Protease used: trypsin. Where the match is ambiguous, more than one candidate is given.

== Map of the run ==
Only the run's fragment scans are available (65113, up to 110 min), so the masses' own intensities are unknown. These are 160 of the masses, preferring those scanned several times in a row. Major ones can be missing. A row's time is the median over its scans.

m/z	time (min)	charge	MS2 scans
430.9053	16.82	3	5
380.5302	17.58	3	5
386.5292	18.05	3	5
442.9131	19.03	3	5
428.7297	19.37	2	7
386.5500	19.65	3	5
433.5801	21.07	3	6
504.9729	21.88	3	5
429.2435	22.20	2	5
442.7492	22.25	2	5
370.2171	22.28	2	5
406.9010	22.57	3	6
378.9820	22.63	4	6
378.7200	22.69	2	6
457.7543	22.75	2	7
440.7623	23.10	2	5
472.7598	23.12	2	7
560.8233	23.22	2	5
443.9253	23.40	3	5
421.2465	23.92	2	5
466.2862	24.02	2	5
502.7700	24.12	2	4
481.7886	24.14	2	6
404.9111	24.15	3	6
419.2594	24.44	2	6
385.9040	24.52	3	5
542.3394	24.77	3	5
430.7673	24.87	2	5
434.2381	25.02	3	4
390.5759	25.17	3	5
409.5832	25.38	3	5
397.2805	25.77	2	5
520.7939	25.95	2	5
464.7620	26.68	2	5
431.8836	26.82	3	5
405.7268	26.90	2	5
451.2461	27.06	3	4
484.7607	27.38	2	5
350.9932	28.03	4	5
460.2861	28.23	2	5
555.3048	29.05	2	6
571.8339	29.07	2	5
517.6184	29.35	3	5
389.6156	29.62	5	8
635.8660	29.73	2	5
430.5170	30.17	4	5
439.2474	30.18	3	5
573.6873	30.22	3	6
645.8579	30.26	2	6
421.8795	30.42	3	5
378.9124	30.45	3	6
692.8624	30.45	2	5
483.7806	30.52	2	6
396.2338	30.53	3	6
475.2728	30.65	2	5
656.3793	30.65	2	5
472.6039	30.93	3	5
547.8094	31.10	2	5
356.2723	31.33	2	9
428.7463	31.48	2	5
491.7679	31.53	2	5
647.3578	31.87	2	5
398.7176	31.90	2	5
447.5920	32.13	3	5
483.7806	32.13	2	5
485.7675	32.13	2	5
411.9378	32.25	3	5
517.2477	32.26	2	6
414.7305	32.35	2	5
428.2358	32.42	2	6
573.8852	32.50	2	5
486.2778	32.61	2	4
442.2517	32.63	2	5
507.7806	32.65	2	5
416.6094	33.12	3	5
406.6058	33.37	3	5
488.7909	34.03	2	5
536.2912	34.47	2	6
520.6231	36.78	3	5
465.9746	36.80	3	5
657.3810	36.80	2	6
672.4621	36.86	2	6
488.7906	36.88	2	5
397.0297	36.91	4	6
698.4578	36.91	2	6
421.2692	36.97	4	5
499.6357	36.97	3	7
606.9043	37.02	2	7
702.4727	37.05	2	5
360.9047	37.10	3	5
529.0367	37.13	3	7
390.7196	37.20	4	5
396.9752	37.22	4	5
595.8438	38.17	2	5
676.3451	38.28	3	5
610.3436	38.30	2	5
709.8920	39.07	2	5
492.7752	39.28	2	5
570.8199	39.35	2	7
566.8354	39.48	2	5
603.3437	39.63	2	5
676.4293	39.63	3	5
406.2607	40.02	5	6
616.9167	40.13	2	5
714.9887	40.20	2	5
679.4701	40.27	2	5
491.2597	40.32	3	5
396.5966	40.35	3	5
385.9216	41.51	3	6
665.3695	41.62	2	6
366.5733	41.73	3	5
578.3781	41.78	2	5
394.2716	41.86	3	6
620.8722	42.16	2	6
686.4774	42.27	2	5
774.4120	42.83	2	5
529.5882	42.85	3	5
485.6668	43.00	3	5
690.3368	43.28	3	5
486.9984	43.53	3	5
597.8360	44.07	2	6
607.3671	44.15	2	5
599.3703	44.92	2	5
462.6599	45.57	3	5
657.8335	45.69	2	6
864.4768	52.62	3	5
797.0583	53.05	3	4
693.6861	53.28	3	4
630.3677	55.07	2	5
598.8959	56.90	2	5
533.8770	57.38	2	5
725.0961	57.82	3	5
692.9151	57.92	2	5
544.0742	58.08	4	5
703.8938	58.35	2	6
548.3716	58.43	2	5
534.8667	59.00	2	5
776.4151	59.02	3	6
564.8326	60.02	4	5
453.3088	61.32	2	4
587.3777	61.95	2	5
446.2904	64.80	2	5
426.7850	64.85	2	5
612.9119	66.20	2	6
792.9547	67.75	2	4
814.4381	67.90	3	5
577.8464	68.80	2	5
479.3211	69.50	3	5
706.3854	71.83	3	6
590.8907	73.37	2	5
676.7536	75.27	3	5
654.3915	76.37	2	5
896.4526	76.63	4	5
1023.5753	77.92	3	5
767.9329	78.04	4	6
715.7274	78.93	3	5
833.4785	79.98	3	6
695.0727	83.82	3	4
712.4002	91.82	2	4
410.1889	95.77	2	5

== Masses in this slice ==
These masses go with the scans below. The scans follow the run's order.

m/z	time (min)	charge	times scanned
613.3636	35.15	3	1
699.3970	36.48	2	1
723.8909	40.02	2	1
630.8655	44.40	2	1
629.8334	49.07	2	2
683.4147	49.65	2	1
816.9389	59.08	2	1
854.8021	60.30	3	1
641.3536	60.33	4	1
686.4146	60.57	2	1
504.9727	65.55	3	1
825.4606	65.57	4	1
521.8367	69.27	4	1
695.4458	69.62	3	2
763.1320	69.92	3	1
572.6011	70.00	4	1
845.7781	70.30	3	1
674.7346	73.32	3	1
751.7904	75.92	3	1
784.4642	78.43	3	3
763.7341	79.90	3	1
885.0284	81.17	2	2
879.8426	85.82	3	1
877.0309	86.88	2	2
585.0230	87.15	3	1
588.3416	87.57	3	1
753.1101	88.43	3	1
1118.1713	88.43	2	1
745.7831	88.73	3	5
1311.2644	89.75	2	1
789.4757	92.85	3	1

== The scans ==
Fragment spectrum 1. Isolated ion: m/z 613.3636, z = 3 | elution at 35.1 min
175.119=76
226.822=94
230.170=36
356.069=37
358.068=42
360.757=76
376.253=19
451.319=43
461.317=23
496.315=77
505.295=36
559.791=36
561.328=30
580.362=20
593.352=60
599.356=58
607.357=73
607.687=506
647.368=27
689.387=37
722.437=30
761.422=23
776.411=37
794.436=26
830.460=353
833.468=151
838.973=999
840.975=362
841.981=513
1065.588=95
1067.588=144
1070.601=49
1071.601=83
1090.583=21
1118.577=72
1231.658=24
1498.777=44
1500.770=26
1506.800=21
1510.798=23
Ions assigned:
m/z 175.12: y1
m/z 360.76: y3++
m/z 461.32: b1
m/z 496.32: y6++
m/z 559.79: b7++
m/z 607.36: prec-H2O+++
m/z 607.69: prec-NH3+++
m/z 689.39: y9++
m/z 1090.58: a7
m/z 1118.58: b7
m/z 1231.66: b8
Matches: {"[TMTpro]-REQEAAELK[TMTpro]R": 0.98}

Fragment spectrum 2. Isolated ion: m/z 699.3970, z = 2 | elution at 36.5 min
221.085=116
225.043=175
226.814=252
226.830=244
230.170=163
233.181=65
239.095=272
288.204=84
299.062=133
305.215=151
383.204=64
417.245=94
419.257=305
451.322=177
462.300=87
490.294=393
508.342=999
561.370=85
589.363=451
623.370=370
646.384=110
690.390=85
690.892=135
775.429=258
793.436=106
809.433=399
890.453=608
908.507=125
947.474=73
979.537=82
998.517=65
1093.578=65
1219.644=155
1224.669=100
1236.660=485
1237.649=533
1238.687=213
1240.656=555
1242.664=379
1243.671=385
Ions assigned:
m/z 305.22: cleaved tag
m/z 451.32: y1
m/z 462.30: a2
m/z 490.29: b2
m/z 508.34: y2
m/z 561.37: a3
m/z 589.36: b3
m/z 623.37: y3
m/z 690.39: prec-H2O++
m/z 690.89: prec-NH3++
m/z 775.43: b5
m/z 809.43: y5
m/z 890.45: b6
m/z 908.51: y6
m/z 947.47: b7
Matches: {"[TMTpro]-ANVADDGK[TMTpro]": 0.35, "[TMTpro]-AVNADDGK[TMTpro]": 0.10}

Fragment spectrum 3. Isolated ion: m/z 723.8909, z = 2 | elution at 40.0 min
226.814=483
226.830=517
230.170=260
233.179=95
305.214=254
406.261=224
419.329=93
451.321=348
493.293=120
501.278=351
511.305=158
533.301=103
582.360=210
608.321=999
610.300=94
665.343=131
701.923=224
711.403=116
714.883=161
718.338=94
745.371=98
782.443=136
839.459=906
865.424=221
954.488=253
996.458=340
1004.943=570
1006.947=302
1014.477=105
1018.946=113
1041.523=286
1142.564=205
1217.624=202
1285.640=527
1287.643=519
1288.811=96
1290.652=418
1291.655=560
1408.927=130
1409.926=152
Ions assigned:
m/z 305.21: cleaved tag
m/z 406.26: b1
m/z 451.32: y1
m/z 493.29: b2
m/z 582.36: y2
m/z 608.32: b3
m/z 665.34: b4
m/z 711.40: y3
m/z 714.88: prec-H2O++
m/z 782.44: y4
m/z 839.46: y5
m/z 865.42: b6
m/z 954.49: y6
m/z 996.46: b7
m/z 1041.52: y7
Matches: {"[TMTpro]-TSN[Deamidated]GAEMK[TMTpro]": 0.99}

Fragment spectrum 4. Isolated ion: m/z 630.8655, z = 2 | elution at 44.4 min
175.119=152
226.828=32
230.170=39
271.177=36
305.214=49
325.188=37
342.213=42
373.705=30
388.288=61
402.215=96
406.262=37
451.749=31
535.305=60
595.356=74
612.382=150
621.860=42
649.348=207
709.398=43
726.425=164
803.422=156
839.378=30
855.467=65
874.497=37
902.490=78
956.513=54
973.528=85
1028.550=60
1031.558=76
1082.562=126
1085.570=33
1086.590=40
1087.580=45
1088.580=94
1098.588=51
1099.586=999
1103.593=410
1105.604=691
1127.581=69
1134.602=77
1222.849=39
Ions assigned:
m/z 175.12: y1
m/z 271.18: y2-NH3
m/z 305.21: cleaved tag
m/z 325.19: internal-PGVA
m/z 342.21: y3-NH3
m/z 406.26: b1
m/z 535.31: b2
m/z 595.36: y6-NH3
m/z 612.38: y6
m/z 621.86: prec-H2O++
m/z 649.35: b3
m/z 709.40: y7-NH3
m/z 726.43: y7
m/z 803.42: b5
m/z 855.47: y8
m/z 874.50: a6
m/z 902.49: b6
m/z 973.53: b7
Matches: {"[TMTpro]-TENPGVALR": 0.99}

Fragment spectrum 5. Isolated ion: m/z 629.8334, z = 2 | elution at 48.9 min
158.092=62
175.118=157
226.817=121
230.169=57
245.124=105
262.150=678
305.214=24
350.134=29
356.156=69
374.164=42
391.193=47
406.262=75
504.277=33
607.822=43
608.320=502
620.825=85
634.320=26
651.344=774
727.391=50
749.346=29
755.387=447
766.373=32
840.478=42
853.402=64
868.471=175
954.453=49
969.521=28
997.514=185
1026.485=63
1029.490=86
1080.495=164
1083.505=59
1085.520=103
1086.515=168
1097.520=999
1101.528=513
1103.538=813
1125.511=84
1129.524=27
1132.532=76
Ions assigned:
m/z 158.09: y1-NH3
m/z 175.12: y1
m/z 245.12: y2-NH3
m/z 262.15: y2
m/z 305.21: cleaved tag
m/z 350.13: internal-SDF
m/z 374.16: y3-NH3
m/z 391.19: y3
m/z 406.26: b1
m/z 504.28: y4
m/z 608.32: b3
m/z 620.83: prec-H2O++
m/z 634.32: y5-NH3
m/z 651.34: y5
m/z 727.39: a4
m/z 749.35: y6-NH3
m/z 755.39: b4
m/z 766.37: y6
m/z 840.48: a5
m/z 853.40: y7
m/z 868.47: b5
m/z 969.52: a6
m/z 997.51: b6
Matches: {"[TMTpro]-TSDFIESR": 0.99}

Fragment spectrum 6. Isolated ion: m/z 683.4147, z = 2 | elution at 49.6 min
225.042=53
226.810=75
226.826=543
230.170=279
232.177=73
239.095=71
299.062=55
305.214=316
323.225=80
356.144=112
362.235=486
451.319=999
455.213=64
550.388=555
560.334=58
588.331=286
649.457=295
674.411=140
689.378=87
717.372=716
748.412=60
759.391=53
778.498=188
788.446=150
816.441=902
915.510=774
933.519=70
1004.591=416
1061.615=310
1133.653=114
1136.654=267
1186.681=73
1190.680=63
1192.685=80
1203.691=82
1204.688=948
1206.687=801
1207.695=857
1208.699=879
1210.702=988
Ions assigned:
m/z 305.21: cleaved tag
m/z 356.14: internal-PEE
m/z 362.24: b1
m/z 451.32: y1
m/z 455.21: internal-PEEV
m/z 550.39: y2
m/z 560.33: a3
m/z 588.33: b3
m/z 649.46: y3
m/z 674.41: prec-H2O++
m/z 689.38: a4
m/z 717.37: b4
m/z 778.50: y4
m/z 788.45: a5
m/z 816.44: b5
m/z 915.51: b6
m/z 1004.59: y6
Matches: {"[TMTpro]-GPEEVVK[TMTpro]": 0.99}

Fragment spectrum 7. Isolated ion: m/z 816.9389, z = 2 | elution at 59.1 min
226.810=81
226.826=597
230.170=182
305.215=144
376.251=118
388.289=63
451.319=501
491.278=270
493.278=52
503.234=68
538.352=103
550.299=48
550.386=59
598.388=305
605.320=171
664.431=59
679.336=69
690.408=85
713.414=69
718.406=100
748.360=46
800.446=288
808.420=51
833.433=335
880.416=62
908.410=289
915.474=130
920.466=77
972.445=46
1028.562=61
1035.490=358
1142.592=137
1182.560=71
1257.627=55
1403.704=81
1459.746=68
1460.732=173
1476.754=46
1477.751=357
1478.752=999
Ions assigned:
m/z 305.22: cleaved tag
m/z 376.25: b1
m/z 451.32: y1
m/z 491.28: b2
m/z 598.39: y2
m/z 605.32: b3
m/z 690.41: a4
m/z 713.41: y3
m/z 718.41: b4
m/z 800.45: y4
m/z 808.42: prec-NH3++
m/z 833.43: b5
m/z 915.47: y5
m/z 920.47: b6
m/z 1028.56: y6
m/z 1035.49: b7
m/z 1142.59: y7
m/z 1182.56: b8
m/z 1257.63: y8
Matches: {"[TMTpro]-ADNLDSDFK[TMTpro]": 0.99}

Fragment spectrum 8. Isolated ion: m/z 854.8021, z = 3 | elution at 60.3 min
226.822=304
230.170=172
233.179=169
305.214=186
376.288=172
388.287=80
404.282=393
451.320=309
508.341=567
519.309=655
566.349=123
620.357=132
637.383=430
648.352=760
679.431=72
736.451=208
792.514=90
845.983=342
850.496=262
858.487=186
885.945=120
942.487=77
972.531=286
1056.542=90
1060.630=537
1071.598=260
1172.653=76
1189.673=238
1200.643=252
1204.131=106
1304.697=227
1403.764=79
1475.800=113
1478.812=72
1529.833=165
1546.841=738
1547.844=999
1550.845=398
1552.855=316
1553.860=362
Ions assigned:
m/z 305.21: cleaved tag
m/z 451.32: y1
m/z 566.35: y2
m/z 679.43: y3
m/z 792.51: y4
m/z 885.95: b10++
m/z 942.49: b11++
m/z 1056.54: b13++
Matches: {"[TMTpro]-DGEMEESK[TMTpro]QQLIDK[TMTpro]": 0.90}
Apparently also in the isolation window: [TMTpro]-VDEPLNVEGK[TMTpro] [z=2] - y2 508.34, b2 519.31, y3 637.38, b3 648.35, y4 736.45, y5 850.50, b5 858.49, b6 972.53, y7 1060.63, b7 1071.60, y8 1189.67, b8 1200.64, y9 1304.70

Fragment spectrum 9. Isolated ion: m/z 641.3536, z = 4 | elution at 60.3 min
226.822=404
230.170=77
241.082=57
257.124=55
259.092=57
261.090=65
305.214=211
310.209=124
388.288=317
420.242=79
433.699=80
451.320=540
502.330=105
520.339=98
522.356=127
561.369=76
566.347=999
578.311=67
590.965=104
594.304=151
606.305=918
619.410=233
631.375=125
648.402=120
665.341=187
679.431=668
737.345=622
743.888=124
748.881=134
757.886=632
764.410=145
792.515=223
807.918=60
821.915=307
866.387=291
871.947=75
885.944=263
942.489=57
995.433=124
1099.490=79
Same neutral mass as scan 8, in a different charge state and at about the same time. Recurring here: that scan's b10++, b11++, y1, y2, y3 and y4.
Ions assigned:
m/z 241.08: internal-EE-H2O
m/z 257.12: internal-QQ
m/z 259.09: internal-EE
m/z 261.09: internal-EM
m/z 305.21: cleaved tag
m/z 420.24: b1
m/z 451.32: y1
m/z 502.33: internal-SK[TMTpro]-H2O
m/z 520.34: internal-SK[TMTpro]
m/z 561.37: internal-K[TMTpro]Q
m/z 566.35: y2
m/z 578.31: a3
m/z 606.31: b3
m/z 648.40: internal-SK[TMTpro]Q
m/z 679.43: y3
m/z 737.35: b4
m/z 748.88: b8-H2O++
m/z 757.89: b8++
m/z 792.52: y4
m/z 821.92: b9++
m/z 866.39: b5
m/z 885.94: b10++
m/z 942.49: b11++
m/z 995.43: b6
Matches: {"[TMTpro]-DGEMEESK[TMTpro]QQLIDK[TMTpro]": 0.99}

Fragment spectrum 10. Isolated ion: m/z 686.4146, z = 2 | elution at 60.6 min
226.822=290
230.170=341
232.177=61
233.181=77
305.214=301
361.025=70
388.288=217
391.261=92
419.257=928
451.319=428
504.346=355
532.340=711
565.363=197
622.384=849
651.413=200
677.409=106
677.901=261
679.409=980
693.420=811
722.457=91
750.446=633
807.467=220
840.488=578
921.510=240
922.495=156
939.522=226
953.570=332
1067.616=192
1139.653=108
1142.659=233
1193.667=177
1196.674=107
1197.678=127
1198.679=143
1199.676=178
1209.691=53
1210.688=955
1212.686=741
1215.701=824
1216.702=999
Ions assigned:
m/z 305.21: cleaved tag
m/z 391.26: a1
m/z 419.26: b1
m/z 451.32: y1
m/z 504.35: a2
m/z 532.34: b2
m/z 565.36: y2
m/z 622.38: y3
m/z 651.41: a3
m/z 677.41: prec-H2O++
m/z 677.90: prec-NH3++
m/z 679.41: b3
m/z 693.42: y4
m/z 750.45: b4
m/z 807.47: b5
m/z 840.49: y5
m/z 921.51: b6
m/z 953.57: y6
Matches: {"[TMTpro]-NLFAGNK[TMTpro]": 0.99}

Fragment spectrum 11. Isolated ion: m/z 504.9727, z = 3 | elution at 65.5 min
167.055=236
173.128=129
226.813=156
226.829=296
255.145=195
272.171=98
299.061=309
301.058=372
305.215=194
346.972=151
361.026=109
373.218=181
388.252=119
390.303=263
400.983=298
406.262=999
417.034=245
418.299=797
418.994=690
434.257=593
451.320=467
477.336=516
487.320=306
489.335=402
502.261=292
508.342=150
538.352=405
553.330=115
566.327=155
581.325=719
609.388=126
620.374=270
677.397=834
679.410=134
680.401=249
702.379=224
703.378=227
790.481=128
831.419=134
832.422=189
Ions assigned:
m/z 305.22: cleaved tag
m/z 390.30: a1
m/z 418.30: b1
m/z 451.32: y1
m/z 489.34: b2
m/z 538.35: y2
m/z 609.39: y3
m/z 620.37: b3
m/z 677.40: b4
m/z 790.48: b5
Matches: {"[TMTpro]-LAMGLNASK[TMTpro]": 0.99}
Apparently also in the isolation window: [TMTpro]-EFVESLETPR [z=3] - y2 272.17, y3 373.22, y4 502.26, b2 581.33, y6 702.38, y7 831.42

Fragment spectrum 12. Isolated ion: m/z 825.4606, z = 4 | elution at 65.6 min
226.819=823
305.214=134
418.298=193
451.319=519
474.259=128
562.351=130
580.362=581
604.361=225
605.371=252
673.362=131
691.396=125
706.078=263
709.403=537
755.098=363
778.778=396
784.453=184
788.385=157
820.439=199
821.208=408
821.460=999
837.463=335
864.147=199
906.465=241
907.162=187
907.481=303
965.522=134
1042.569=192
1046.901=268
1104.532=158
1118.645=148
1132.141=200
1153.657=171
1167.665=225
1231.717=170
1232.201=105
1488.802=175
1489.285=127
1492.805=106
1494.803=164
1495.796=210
Ions assigned:
m/z 305.21: cleaved tag
m/z 418.30: b1
m/z 451.32: y1
m/z 474.26: y5-H2O++
m/z 562.35: b3
m/z 580.36: y2
m/z 605.37: b6++
m/z 691.40: y3-H2O
m/z 706.08: b14+++
m/z 709.40: y3
m/z 755.10: b15+++
m/z 778.78: b16+++
m/z 820.44: y4-NH3
m/z 821.21: prec-NH3++++
m/z 821.46: b17+++
m/z 837.46: y4
m/z 864.15: b18+++
m/z 907.16: b19+++
m/z 965.52: y5
m/z 1132.14: b15++
m/z 1167.67: b16++
Matches: {"[TMTpro]-LGSSQK[TMTpro]PSRPVPWSFAQQEEK[TMTpro]": 0.99}

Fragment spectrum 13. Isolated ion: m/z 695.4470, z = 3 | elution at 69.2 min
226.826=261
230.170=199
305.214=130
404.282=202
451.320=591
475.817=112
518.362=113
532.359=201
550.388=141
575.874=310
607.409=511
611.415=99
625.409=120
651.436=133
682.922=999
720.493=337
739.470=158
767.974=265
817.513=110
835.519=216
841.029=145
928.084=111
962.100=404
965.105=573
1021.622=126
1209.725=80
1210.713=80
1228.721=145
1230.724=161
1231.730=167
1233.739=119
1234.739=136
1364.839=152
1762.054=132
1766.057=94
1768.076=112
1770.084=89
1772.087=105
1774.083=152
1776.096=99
Ions assigned:
m/z 305.21: cleaved tag
m/z 404.28: b1
m/z 451.32: y1
m/z 475.82: b4++
m/z 532.36: b5++
m/z 550.39: y2
m/z 575.87: b6++
m/z 607.41: y3
m/z 625.41: b7++
m/z 682.92: b8++
m/z 720.49: y4
m/z 739.47: b9++
m/z 767.97: b10++
m/z 817.51: b11++
m/z 835.52: y5
m/z 841.03: y11++
m/z 1021.62: y7
m/z 1231.73: y10-NH3
m/z 1364.84: b8
Matches: {"[TMTpro]-VK[TMTpro]GGLSVDIGVK[TMTpro]": 0.99}

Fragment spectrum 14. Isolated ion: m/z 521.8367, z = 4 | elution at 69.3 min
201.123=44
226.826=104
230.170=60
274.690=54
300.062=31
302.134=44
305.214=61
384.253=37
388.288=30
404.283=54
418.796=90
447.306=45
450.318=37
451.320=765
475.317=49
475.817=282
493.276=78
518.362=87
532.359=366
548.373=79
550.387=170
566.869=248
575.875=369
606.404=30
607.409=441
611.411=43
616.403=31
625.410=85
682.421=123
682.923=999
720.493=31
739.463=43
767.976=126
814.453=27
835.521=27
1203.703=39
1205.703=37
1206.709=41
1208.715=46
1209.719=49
Same neutral mass as scan 13, at another charge and at about the same time. Recurring here: scan 13's b8++, b9++, b10++, y1, y2, y3, y4 and y5.
Ions assigned:
m/z 201.12: internal-LS
m/z 302.13: internal-SVD
m/z 305.21: cleaved tag
m/z 404.28: b1
m/z 418.80: b2++
m/z 447.31: b3++
m/z 451.32: y1
m/z 475.82: b4++
m/z 532.36: b5++
m/z 550.39: y2
m/z 566.87: b6-H2O++
m/z 575.88: b6++
m/z 607.41: y3
m/z 616.40: b7-H2O++
m/z 625.41: b7++
m/z 682.92: b8++
m/z 720.49: y4
m/z 739.46: b9++
m/z 767.98: b10++
m/z 835.52: y5
Matches: {"[TMTpro]-VK[TMTpro]GGLSVDIGVK[TMTpro]": 0.99}

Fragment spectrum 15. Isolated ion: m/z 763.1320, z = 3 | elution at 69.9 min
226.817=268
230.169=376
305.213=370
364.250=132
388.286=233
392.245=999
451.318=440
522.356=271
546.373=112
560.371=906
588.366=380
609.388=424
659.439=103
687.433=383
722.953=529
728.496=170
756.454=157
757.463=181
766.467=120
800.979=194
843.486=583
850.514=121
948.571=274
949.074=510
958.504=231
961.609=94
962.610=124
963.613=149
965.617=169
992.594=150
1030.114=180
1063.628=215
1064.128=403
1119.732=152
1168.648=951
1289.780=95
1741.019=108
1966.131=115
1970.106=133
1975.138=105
Ions assigned:
m/z 305.21: cleaved tag
m/z 364.25: a1
m/z 392.25: b1
m/z 451.32: y1
m/z 522.36: y2
m/z 560.37: b5++
m/z 588.37: b3
m/z 609.39: y3
m/z 659.44: a4
m/z 687.43: b4
m/z 722.95: b8++
m/z 728.50: internal-PVVK[TMTpro]
m/z 756.45: y4
m/z 766.47: b9++
m/z 800.98: y9++
m/z 843.49: y5
m/z 850.51: y10++
m/z 948.57: y12++
m/z 949.07: y12++ M+1
m/z 958.50: y6
m/z 1119.73: b5
m/z 1168.65: y8
Matches: {"[TMTpro]-SPVVK[TMTpro]PLDSFSAK[TMTpro]": 0.99}

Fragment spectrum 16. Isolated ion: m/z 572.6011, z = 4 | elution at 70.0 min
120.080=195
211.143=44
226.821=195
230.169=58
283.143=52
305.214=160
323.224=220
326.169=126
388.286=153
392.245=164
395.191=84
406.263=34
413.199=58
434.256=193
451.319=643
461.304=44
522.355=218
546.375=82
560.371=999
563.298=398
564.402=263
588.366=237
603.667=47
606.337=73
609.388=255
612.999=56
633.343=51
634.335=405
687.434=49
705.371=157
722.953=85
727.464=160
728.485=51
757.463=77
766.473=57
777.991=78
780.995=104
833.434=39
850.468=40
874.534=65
The same neutral mass as scan 15, at another charge and at about the same time. The peaks in common include that scan's b3, b4, b5++, b8++, b9++, y1, y2 and y3.
Ions assigned:
m/z 120.08: imm F
m/z 211.14: internal-PL
m/z 305.21: cleaved tag
m/z 326.17: internal-PLD
m/z 392.25: b1
m/z 413.20: internal-PLDS
m/z 451.32: y1
m/z 461.30: a2
m/z 522.36: y2
m/z 560.37: b5++
m/z 588.37: b3
m/z 609.39: y3
m/z 687.43: b4
m/z 722.95: b8++
m/z 757.46: b9-H2O++
m/z 766.47: b9++
Matches: {"[TMTpro]-SPVVK[TMTpro]PLDSFSAK[TMTpro]": 0.99}

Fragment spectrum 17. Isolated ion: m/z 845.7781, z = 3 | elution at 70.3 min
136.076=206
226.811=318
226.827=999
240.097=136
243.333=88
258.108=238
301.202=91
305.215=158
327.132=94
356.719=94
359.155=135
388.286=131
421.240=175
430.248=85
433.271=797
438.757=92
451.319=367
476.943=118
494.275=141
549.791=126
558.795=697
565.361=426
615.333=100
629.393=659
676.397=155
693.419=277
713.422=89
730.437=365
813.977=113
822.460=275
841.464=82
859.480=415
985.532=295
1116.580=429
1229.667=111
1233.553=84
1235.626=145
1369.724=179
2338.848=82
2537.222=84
Ions assigned:
m/z 136.08: imm Y
m/z 240.10: internal-EQ-H2O
m/z 258.11: internal-EQ
m/z 305.22: cleaved tag
m/z 327.13: internal-YY
m/z 359.16: internal-TEQ
m/z 433.27: b1
m/z 451.32: y1
m/z 565.36: y2
m/z 629.39: b3
m/z 676.40: y3-NH3
m/z 693.42: y3
m/z 730.44: b4
m/z 822.46: y4
m/z 841.46: b5-H2O
m/z 859.48: b5
m/z 985.53: y5
m/z 1116.58: b7
m/z 1229.67: b8
m/z 1235.63: y7
m/z 1369.72: b10-H2O
Matches: {"[TMTpro]-QPVTEQEIASYYEQNK[TMTpro]": 0.99}

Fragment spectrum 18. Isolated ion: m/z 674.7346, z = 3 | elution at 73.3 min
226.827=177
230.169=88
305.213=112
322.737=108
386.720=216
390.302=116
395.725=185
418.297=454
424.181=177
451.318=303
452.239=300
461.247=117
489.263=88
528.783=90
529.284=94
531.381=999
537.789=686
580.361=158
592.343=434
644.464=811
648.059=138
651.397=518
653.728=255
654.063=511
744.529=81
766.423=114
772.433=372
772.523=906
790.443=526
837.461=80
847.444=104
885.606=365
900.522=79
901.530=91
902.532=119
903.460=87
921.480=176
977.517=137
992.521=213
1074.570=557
Ions assigned: nothing assigned
Matches: none found

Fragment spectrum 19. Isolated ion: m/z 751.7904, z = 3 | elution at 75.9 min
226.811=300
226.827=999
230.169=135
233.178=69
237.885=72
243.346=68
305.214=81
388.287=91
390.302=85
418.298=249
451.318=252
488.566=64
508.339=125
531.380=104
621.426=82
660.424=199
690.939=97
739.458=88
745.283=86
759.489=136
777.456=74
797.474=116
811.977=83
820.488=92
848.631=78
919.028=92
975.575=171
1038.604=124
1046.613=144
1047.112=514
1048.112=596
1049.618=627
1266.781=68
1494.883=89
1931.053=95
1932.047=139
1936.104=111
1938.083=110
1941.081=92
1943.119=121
Ions assigned:
m/z 305.21: cleaved tag
m/z 390.30: a1
m/z 418.30: b1
m/z 531.38: b2
m/z 660.42: b3
m/z 759.49: b4
m/z 777.46: y6
m/z 797.47: y11++
m/z 811.98: b9-NH3++
m/z 820.49: b9++
m/z 1266.78: y8
m/z 1494.88: y10
Matches: {"[TMTpro]-LIEVNNGK[TMTpro]YLNVIR": 0.99}

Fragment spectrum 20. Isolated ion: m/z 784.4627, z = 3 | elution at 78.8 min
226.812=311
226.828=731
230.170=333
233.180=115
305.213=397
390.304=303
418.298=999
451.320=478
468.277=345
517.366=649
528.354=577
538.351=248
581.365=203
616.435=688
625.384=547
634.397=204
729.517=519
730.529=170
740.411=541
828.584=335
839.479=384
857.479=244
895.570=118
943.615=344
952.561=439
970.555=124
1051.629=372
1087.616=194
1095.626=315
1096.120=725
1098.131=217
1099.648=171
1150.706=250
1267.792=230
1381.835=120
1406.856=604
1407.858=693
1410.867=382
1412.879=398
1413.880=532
Ions assigned:
m/z 305.21: cleaved tag
m/z 451.32: y5-NH3++
m/z 468.28: b1
m/z 528.35: y6++
m/z 581.37: b2
m/z 625.38: y8-H2O++
m/z 634.40: y8++
m/z 839.48: b4-H2O
m/z 857.48: b4
m/z 952.56: b5-H2O
m/z 970.56: b5
m/z 1267.79: y8
m/z 1381.84: y9
Matches: {"[TMTpro]-YIFELNPDHVLVK[TMTpro]R": 0.90}
Apparently also in the isolation window: [TMTpro]-LVVLVDSSK[TMTpro] [z=2] - b2 517.37, y2 538.35, b3 616.44, y4 740.41, b6 943.62, y8 1150.71

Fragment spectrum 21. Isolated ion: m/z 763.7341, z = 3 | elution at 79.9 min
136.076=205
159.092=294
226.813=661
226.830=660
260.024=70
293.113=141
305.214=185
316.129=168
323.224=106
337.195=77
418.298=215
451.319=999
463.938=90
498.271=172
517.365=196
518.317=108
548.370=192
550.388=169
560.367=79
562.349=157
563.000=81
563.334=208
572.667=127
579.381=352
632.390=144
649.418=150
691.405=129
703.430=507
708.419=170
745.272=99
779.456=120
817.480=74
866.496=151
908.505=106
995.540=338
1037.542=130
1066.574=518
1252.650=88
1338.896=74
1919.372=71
Ions assigned:
m/z 136.08: imm Y
m/z 159.09: imm W
m/z 293.11: internal-YE
m/z 305.21: cleaved tag
m/z 316.13: internal-WE
m/z 418.30: b1
m/z 451.32: y1
m/z 517.37: b2
m/z 562.35: y2-NH3
m/z 579.38: y2
m/z 632.39: b3
m/z 703.43: b4
m/z 708.42: y3
m/z 779.46: y4
m/z 866.50: b5
m/z 908.51: y5
m/z 995.54: b6
m/z 1037.54: y6
m/z 1066.57: b7
m/z 1252.65: b8
Matches: {"[TMTpro]-IVN[Deamidated]AYEAWEEAEQK[TMTpro]": 0.99}

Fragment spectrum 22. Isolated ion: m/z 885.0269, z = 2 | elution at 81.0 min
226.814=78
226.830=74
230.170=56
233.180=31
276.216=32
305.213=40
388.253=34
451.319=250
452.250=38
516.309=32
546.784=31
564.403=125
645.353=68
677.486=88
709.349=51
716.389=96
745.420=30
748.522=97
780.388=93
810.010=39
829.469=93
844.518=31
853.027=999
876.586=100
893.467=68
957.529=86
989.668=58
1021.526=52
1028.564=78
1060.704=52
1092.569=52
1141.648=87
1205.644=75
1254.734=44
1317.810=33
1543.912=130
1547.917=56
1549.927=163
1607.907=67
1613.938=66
Ions assigned:
m/z 305.21: cleaved tag
m/z 451.32: y1
m/z 452.25: b1
m/z 516.31: b3-CH4SO
m/z 564.40: y2
m/z 645.35: b4-CH4SO
m/z 677.49: y3
m/z 709.35: b4
m/z 716.39: b5-CH4SO
m/z 748.52: y4
m/z 780.39: b5
m/z 829.47: b6-CH4SO
m/z 853.03: prec-CH4SO++
m/z 876.59: y5
m/z 893.47: b6
m/z 957.53: b7-CH4SO
m/z 989.67: y6
m/z 1021.53: b7
m/z 1028.56: b8-CH4SO
m/z 1060.70: y7
m/z 1092.57: b8
m/z 1141.65: b9-CH4SO
m/z 1205.64: b9
m/z 1254.73: b10-CH4SO
m/z 1317.81: y10
Matches: {"[TMTpro]-M[Oxidation]GAEAIQALLK[TMTpro]": 0.99}

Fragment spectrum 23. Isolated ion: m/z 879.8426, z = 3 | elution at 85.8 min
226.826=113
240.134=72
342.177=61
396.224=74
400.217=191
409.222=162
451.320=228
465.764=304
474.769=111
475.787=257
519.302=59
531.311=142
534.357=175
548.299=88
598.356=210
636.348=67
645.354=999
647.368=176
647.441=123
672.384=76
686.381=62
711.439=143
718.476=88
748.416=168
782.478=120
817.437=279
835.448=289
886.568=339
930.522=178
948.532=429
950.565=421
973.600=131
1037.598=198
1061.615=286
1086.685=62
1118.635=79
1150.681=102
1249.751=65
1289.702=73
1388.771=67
Ions assigned:
m/z 240.13: internal-PAA
m/z 342.18: internal-IGNG
m/z 451.32: y1
m/z 475.79: y6++
m/z 519.30: y7++
m/z 534.36: y2-CH4SO
m/z 548.30: b2
m/z 598.36: y2
m/z 647.37: b3
m/z 647.44: y3-CH4SO
m/z 711.44: y3
m/z 718.48: y4-CH4SO
m/z 748.42: b4
m/z 782.48: y4
m/z 817.44: b5-H2O
m/z 835.45: b5
m/z 886.57: y6-CH4SO
m/z 930.52: b6-H2O
m/z 948.53: b6
m/z 950.57: y6
m/z 973.60: y7-CH4SO
m/z 1037.60: y7
m/z 1061.62: b7
m/z 1086.69: y8-CH4SO
m/z 1118.64: b8
m/z 1150.68: y8
m/z 1249.75: y9
m/z 1289.70: b10
m/z 1388.77: b11
Matches: {"[TMTpro]-ENVTSIIGNGVVLSPAALM[Oxidation]K[TMTpro]": 0.99}

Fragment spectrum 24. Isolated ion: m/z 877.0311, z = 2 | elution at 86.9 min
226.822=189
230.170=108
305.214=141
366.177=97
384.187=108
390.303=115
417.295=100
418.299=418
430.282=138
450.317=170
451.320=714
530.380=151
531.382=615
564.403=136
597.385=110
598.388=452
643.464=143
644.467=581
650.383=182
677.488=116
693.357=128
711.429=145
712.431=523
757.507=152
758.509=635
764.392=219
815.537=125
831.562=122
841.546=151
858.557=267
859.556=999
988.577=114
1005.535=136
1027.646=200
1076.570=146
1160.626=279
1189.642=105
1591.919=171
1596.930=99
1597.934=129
Compared with scan 22, the neutral mass is about 15.99 Da lighter. The peaks in common include that scan's y1, y2 and y3. Moved by the same mass: scan 22's b4 to 693.36, b5 to 764.39, b7 to 1005.54, b8 to 1076.57.
Ions assigned:
m/z 305.21: cleaved tag
m/z 430.28: y5-NH3++
m/z 451.32: y1
m/z 564.40: y2
m/z 677.49: y3
m/z 693.36: b4
m/z 764.39: b5
m/z 859.56: y5-NH3
m/z 1005.54: b7
m/z 1076.57: b8
Matches: {"[TMTpro]-MGAEAIQALLK[TMTpro]": 0.99}
Apparently also in the isolation window: [TMTpro]-ILINTPASQGGIGDLYNFK[TMTpro] [z=3] - b2 531.38, y2 598.39, b3 644.47, y3 712.43, b4 758.51, y5 988.58, b7 1027.65, y7 1160.63

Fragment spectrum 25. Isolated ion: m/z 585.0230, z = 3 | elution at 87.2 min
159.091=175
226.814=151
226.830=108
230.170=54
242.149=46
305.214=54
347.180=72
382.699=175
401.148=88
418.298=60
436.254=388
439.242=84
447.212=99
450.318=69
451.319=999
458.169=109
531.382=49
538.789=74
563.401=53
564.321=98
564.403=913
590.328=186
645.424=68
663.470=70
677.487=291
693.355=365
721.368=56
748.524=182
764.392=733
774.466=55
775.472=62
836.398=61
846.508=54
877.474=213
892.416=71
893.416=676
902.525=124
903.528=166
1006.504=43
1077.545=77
Same neutral mass as scan 24, in a different charge state and at about the same time. Shared peaks include scan 24's b4, b5, y1, y2 and y3.
Ions assigned:
m/z 242.15: internal-IQ
m/z 305.21: cleaved tag
m/z 436.25: b1
m/z 451.32: y1
m/z 564.40: y2
m/z 677.49: y3
m/z 693.36: b4
m/z 748.52: y4
m/z 764.39: b5
m/z 877.47: b6
Matches: {"[TMTpro]-MGAEAIQALLK[TMTpro]": 0.99}

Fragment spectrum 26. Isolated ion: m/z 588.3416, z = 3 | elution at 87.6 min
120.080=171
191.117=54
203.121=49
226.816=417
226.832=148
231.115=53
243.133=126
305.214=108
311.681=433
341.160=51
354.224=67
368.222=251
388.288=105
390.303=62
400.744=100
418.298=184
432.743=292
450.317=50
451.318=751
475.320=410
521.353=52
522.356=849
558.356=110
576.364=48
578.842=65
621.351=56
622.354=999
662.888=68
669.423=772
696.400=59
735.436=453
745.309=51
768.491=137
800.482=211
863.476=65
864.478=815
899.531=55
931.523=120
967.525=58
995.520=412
Ions assigned:
m/z 120.08: imm F
m/z 203.12: internal-MV-CO
m/z 231.12: internal-MV
m/z 243.13: internal-LE
m/z 305.21: cleaved tag
m/z 390.30: a1
m/z 418.30: b1
m/z 451.32: y1
m/z 475.32: b2
m/z 522.36: y2
m/z 558.36: b3-CH4SO
m/z 622.35: b3
m/z 669.42: y3
m/z 735.44: b4
m/z 768.49: y4
m/z 800.48: b5-CH4SO
m/z 864.48: b5
m/z 899.53: y5
m/z 931.52: b6-CH4SO
m/z 967.53: a6
m/z 995.52: b6
Matches: {"[TMTpro]-LGM[Oxidation]LEMVFAK[TMTpro]": 0.99}

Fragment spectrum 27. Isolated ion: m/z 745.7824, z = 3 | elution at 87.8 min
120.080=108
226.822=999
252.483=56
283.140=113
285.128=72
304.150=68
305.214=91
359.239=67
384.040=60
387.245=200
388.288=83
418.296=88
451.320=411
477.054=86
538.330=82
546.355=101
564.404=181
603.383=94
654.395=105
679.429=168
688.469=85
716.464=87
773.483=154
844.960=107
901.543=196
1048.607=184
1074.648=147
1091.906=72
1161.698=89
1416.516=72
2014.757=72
Ions assigned:
m/z 120.08: imm F
m/z 283.14: internal-PAN
m/z 305.21: cleaved tag
m/z 418.30: b1
m/z 451.32: y1
m/z 546.36: b2
m/z 564.40: y2
m/z 603.38: b3
m/z 679.43: y3
m/z 688.47: a4
m/z 716.46: b4
m/z 773.48: b5
m/z 901.54: b7
m/z 1048.61: b8
m/z 1074.65: y7
m/z 1161.70: b9
Matches: {"[TMTpro]-IQGIGAGFIPANLDLK[TMTpro]": 0.99}

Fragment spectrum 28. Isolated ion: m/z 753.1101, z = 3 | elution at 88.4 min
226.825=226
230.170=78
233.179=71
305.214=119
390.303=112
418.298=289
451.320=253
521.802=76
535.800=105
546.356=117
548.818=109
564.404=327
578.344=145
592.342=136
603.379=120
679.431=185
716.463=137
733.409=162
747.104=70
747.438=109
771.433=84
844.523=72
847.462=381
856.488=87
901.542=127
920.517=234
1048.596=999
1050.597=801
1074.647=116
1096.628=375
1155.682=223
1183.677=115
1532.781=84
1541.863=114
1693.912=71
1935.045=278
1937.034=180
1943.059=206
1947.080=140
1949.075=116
Compared with scan 27, this peptide measures about 21.98 Da heavier. The peaks in common include scan 27's b1, b2, b3, b4, b7, y1 and y2. Shifted by that mass: that scan's y7 to 1096.63.
Ions assigned:
m/z 305.21: cleaved tag
m/z 390.30: a1
m/z 418.30: b1
m/z 451.32: y1
m/z 546.36: b2
m/z 548.82: y7++
m/z 564.40: y2
m/z 603.38: b3
m/z 716.46: b4
m/z 747.10: prec-H2O+++
m/z 747.44: prec-NH3+++
m/z 771.43: y12++
m/z 844.52: b6
m/z 856.49: y14++
m/z 901.54: b7
m/z 920.52: y15++
m/z 1096.63: y7
m/z 1541.86: y12
m/z 1693.91: b14
Matches: {"[TMTpro]-IQGIGAGFIPANLDLK[TMTpro] plus a sodium ion in place of a proton (+21.982 Da), site not determined": 0.90}

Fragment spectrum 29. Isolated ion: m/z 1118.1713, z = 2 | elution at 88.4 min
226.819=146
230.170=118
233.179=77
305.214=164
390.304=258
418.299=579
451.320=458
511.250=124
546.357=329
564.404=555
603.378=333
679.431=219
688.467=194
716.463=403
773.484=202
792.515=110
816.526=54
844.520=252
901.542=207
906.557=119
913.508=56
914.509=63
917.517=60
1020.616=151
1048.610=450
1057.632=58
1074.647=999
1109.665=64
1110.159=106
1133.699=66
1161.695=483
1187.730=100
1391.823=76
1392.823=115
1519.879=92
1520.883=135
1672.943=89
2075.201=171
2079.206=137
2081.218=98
Same neutral mass as scan 27, in a different charge state. The peaks in common include scan 27's b5, b7, b8, b9, y1, y2, y3 and y7.
Ions assigned:
m/z 305.21: cleaved tag
m/z 390.30: a1
m/z 418.30: b1
m/z 451.32: y1
m/z 511.25: internal-PANLD
m/z 546.36: b2
m/z 564.40: y2
m/z 603.38: b3
m/z 679.43: y3
m/z 688.47: a4
m/z 716.46: b4
m/z 773.48: b5
m/z 792.52: y4
m/z 816.53: a6
m/z 844.52: b6
m/z 901.54: b7
m/z 906.56: y5
m/z 1020.62: a8
m/z 1048.61: b8
m/z 1074.65: y7
m/z 1109.67: prec-NH3++
m/z 1110.16: prec-NH3++ M+1
m/z 1133.70: a9
m/z 1161.70: b9
m/z 1187.73: y8
m/z 1391.82: y10
m/z 1392.82: y10 M+1
m/z 1519.88: y12
m/z 1520.88: y12 M+1
Matches: {"[TMTpro]-IQGIGAGFIPANLDLK[TMTpro]": 0.99}

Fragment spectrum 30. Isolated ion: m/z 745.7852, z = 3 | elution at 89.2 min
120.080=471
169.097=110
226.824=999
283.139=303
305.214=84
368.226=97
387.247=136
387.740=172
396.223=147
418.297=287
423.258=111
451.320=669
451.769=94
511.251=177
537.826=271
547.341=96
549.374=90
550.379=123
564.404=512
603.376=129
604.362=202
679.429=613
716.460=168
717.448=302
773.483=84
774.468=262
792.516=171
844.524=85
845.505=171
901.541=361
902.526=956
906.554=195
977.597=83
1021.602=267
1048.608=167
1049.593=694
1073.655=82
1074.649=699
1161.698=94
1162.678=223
Same neutral mass as scan 29, in a different charge state. The peaks in common include scan 29's b8, b9, y1, y2, y3, y4, y5 and y7.
Ions assigned:
m/z 120.08: imm F
m/z 169.10: internal-PA
m/z 283.14: internal-PAN
m/z 305.21: cleaved tag
m/z 396.22: internal-IPAN
m/z 418.30: b1
m/z 451.32: y1
m/z 511.25: internal-PANLD
m/z 537.83: y7++
m/z 564.40: y2
m/z 603.38: b3
m/z 679.43: y3
m/z 716.46: b4
m/z 773.48: b5
m/z 792.52: y4
m/z 844.52: b6
m/z 845.51: y14++
m/z 901.54: b7
m/z 906.55: y5
m/z 977.60: y6
m/z 1048.61: b8
m/z 1074.65: y7
m/z 1161.70: b9
Matches: {"[TMTpro]-IQGIGAGFIPANLDLK[TMTpro]": 0.99}

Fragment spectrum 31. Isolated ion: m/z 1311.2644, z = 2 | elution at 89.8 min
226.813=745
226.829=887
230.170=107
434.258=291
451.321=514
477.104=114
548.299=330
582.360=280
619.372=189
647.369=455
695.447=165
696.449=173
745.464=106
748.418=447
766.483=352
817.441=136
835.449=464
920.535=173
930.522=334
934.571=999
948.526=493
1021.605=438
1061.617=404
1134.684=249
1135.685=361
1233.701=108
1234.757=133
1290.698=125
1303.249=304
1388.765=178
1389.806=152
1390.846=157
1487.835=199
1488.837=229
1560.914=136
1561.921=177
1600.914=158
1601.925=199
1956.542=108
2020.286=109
Against scan 23, the neutral mass is about 15.99 Da lighter. Shared peaks include that scan's b2, b3, b4, b5, b6, b7, b11 and y1. Moved by the same mass: that scan's y2 to 582.36, y3 to 695.45, y4 to 766.48, y6 to 934.57, y7 to 1021.61.
Ions assigned:
m/z 434.26: b1
m/z 451.32: y1
m/z 548.30: b2
m/z 582.36: y2
m/z 619.37: a3
m/z 647.37: b3
m/z 695.45: y3
m/z 748.42: b4
m/z 766.48: y4
m/z 817.44: b5-H2O
m/z 835.45: b5
m/z 920.54: a6
m/z 930.52: b6-H2O
m/z 934.57: y6
m/z 948.53: b6
m/z 1021.61: y7
m/z 1061.62: b7
m/z 1134.68: y8
m/z 1388.77: b11
m/z 1487.84: b12
m/z 1488.84: b12 M+1
m/z 1560.91: y13
m/z 1561.92: y13 M+1
m/z 1600.91: b13
m/z 1601.93: b13 M+1
Matches: {"[TMTpro]-ENVTSIIGNGVVLSPAALMK[TMTpro]": 0.99}

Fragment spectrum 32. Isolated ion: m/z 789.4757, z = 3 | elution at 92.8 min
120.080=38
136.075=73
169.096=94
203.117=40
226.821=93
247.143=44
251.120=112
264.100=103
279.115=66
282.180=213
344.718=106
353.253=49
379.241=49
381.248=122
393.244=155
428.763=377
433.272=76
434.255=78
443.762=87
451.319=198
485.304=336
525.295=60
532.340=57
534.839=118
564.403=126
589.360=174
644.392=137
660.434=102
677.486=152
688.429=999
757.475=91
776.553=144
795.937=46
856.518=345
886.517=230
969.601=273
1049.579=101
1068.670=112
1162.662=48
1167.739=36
Ions assigned:
m/z 136.08: imm Y
m/z 434.26: b1
m/z 451.32: y1
m/z 564.40: y2
m/z 644.39: b3
m/z 677.49: y3
m/z 757.48: b4
m/z 776.55: y4
m/z 886.52: b5
m/z 1049.58: b6
m/z 1162.66: b7
Matches: {"[TMTpro]-EPIIEYLNSNIVLLK[TMTpro]": 0.99}

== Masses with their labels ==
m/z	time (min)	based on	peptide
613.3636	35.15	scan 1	[TMTpro]-REQEAAELK[TMTpro]R
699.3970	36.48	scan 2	[TMTpro]-ANVADDGK[TMTpro] (only a guess)
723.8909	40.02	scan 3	[TMTpro]-TSN[Deamidated]GAEMK[TMTpro]
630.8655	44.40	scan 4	[TMTpro]-TENPGVALR
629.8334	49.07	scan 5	[TMTpro]-TSDFIESR
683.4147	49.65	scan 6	[TMTpro]-GPEEVVK[TMTpro]
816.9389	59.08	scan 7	[TMTpro]-ADNLDSDFK[TMTpro]
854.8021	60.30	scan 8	[TMTpro]-DGEMEESK[TMTpro]QQLIDK[TMTpro]
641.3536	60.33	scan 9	[TMTpro]-DGEMEESK[TMTpro]QQLIDK[TMTpro]
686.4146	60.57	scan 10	[TMTpro]-NLFAGNK[TMTpro]
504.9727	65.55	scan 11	[TMTpro]-LAMGLNASK[TMTpro]
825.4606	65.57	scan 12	[TMTpro]-LGSSQK[TMTpro]PSRPVPWSFAQQEEK[TMTpro]
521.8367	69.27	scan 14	[TMTpro]-VK[TMTpro]GGLSVDIGVK[TMTpro]
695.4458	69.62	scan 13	[TMTpro]-VK[TMTpro]GGLSVDIGVK[TMTpro]
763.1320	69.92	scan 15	[TMTpro]-SPVVK[TMTpro]PLDSFSAK[TMTpro]
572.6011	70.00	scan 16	[TMTpro]-SPVVK[TMTpro]PLDSFSAK[TMTpro]
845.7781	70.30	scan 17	[TMTpro]-QPVTEQEIASYYEQNK[TMTpro]
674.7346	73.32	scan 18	unknown
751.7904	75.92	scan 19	[TMTpro]-LIEVNNGK[TMTpro]YLNVIR
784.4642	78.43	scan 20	[TMTpro]-YIFELNPDHVLVK[TMTpro]R
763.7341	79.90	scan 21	[TMTpro]-IVN[Deamidated]AYEAWEEAEQK[TMTpro]
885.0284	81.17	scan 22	[TMTpro]-M[Oxidation]GAEAIQALLK[TMTpro]
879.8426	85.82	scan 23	[TMTpro]-ENVTSIIGNGVVLSPAALM[Oxidation]K[TMTpro]
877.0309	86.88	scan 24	[TMTpro]-MGAEAIQALLK[TMTpro]
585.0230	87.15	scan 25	[TMTpro]-MGAEAIQALLK[TMTpro]
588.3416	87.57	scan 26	[TMTpro]-LGM[Oxidation]LEMVFAK[TMTpro]
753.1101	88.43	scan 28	[TMTpro]-IQGIGAGFIPANLDLK[TMTpro] + a sodium ion in place of a proton (+21.982 Da) (site open)
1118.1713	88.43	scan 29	[TMTpro]-IQGIGAGFIPANLDLK[TMTpro]
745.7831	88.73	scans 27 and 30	[TMTpro]-IQGIGAGFIPANLDLK[TMTpro]
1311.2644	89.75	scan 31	[TMTpro]-ENVTSIIGNGVVLSPAALMK[TMTpro]
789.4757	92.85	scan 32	[TMTpro]-EPIIEYLNSNIVLLK[TMTpro]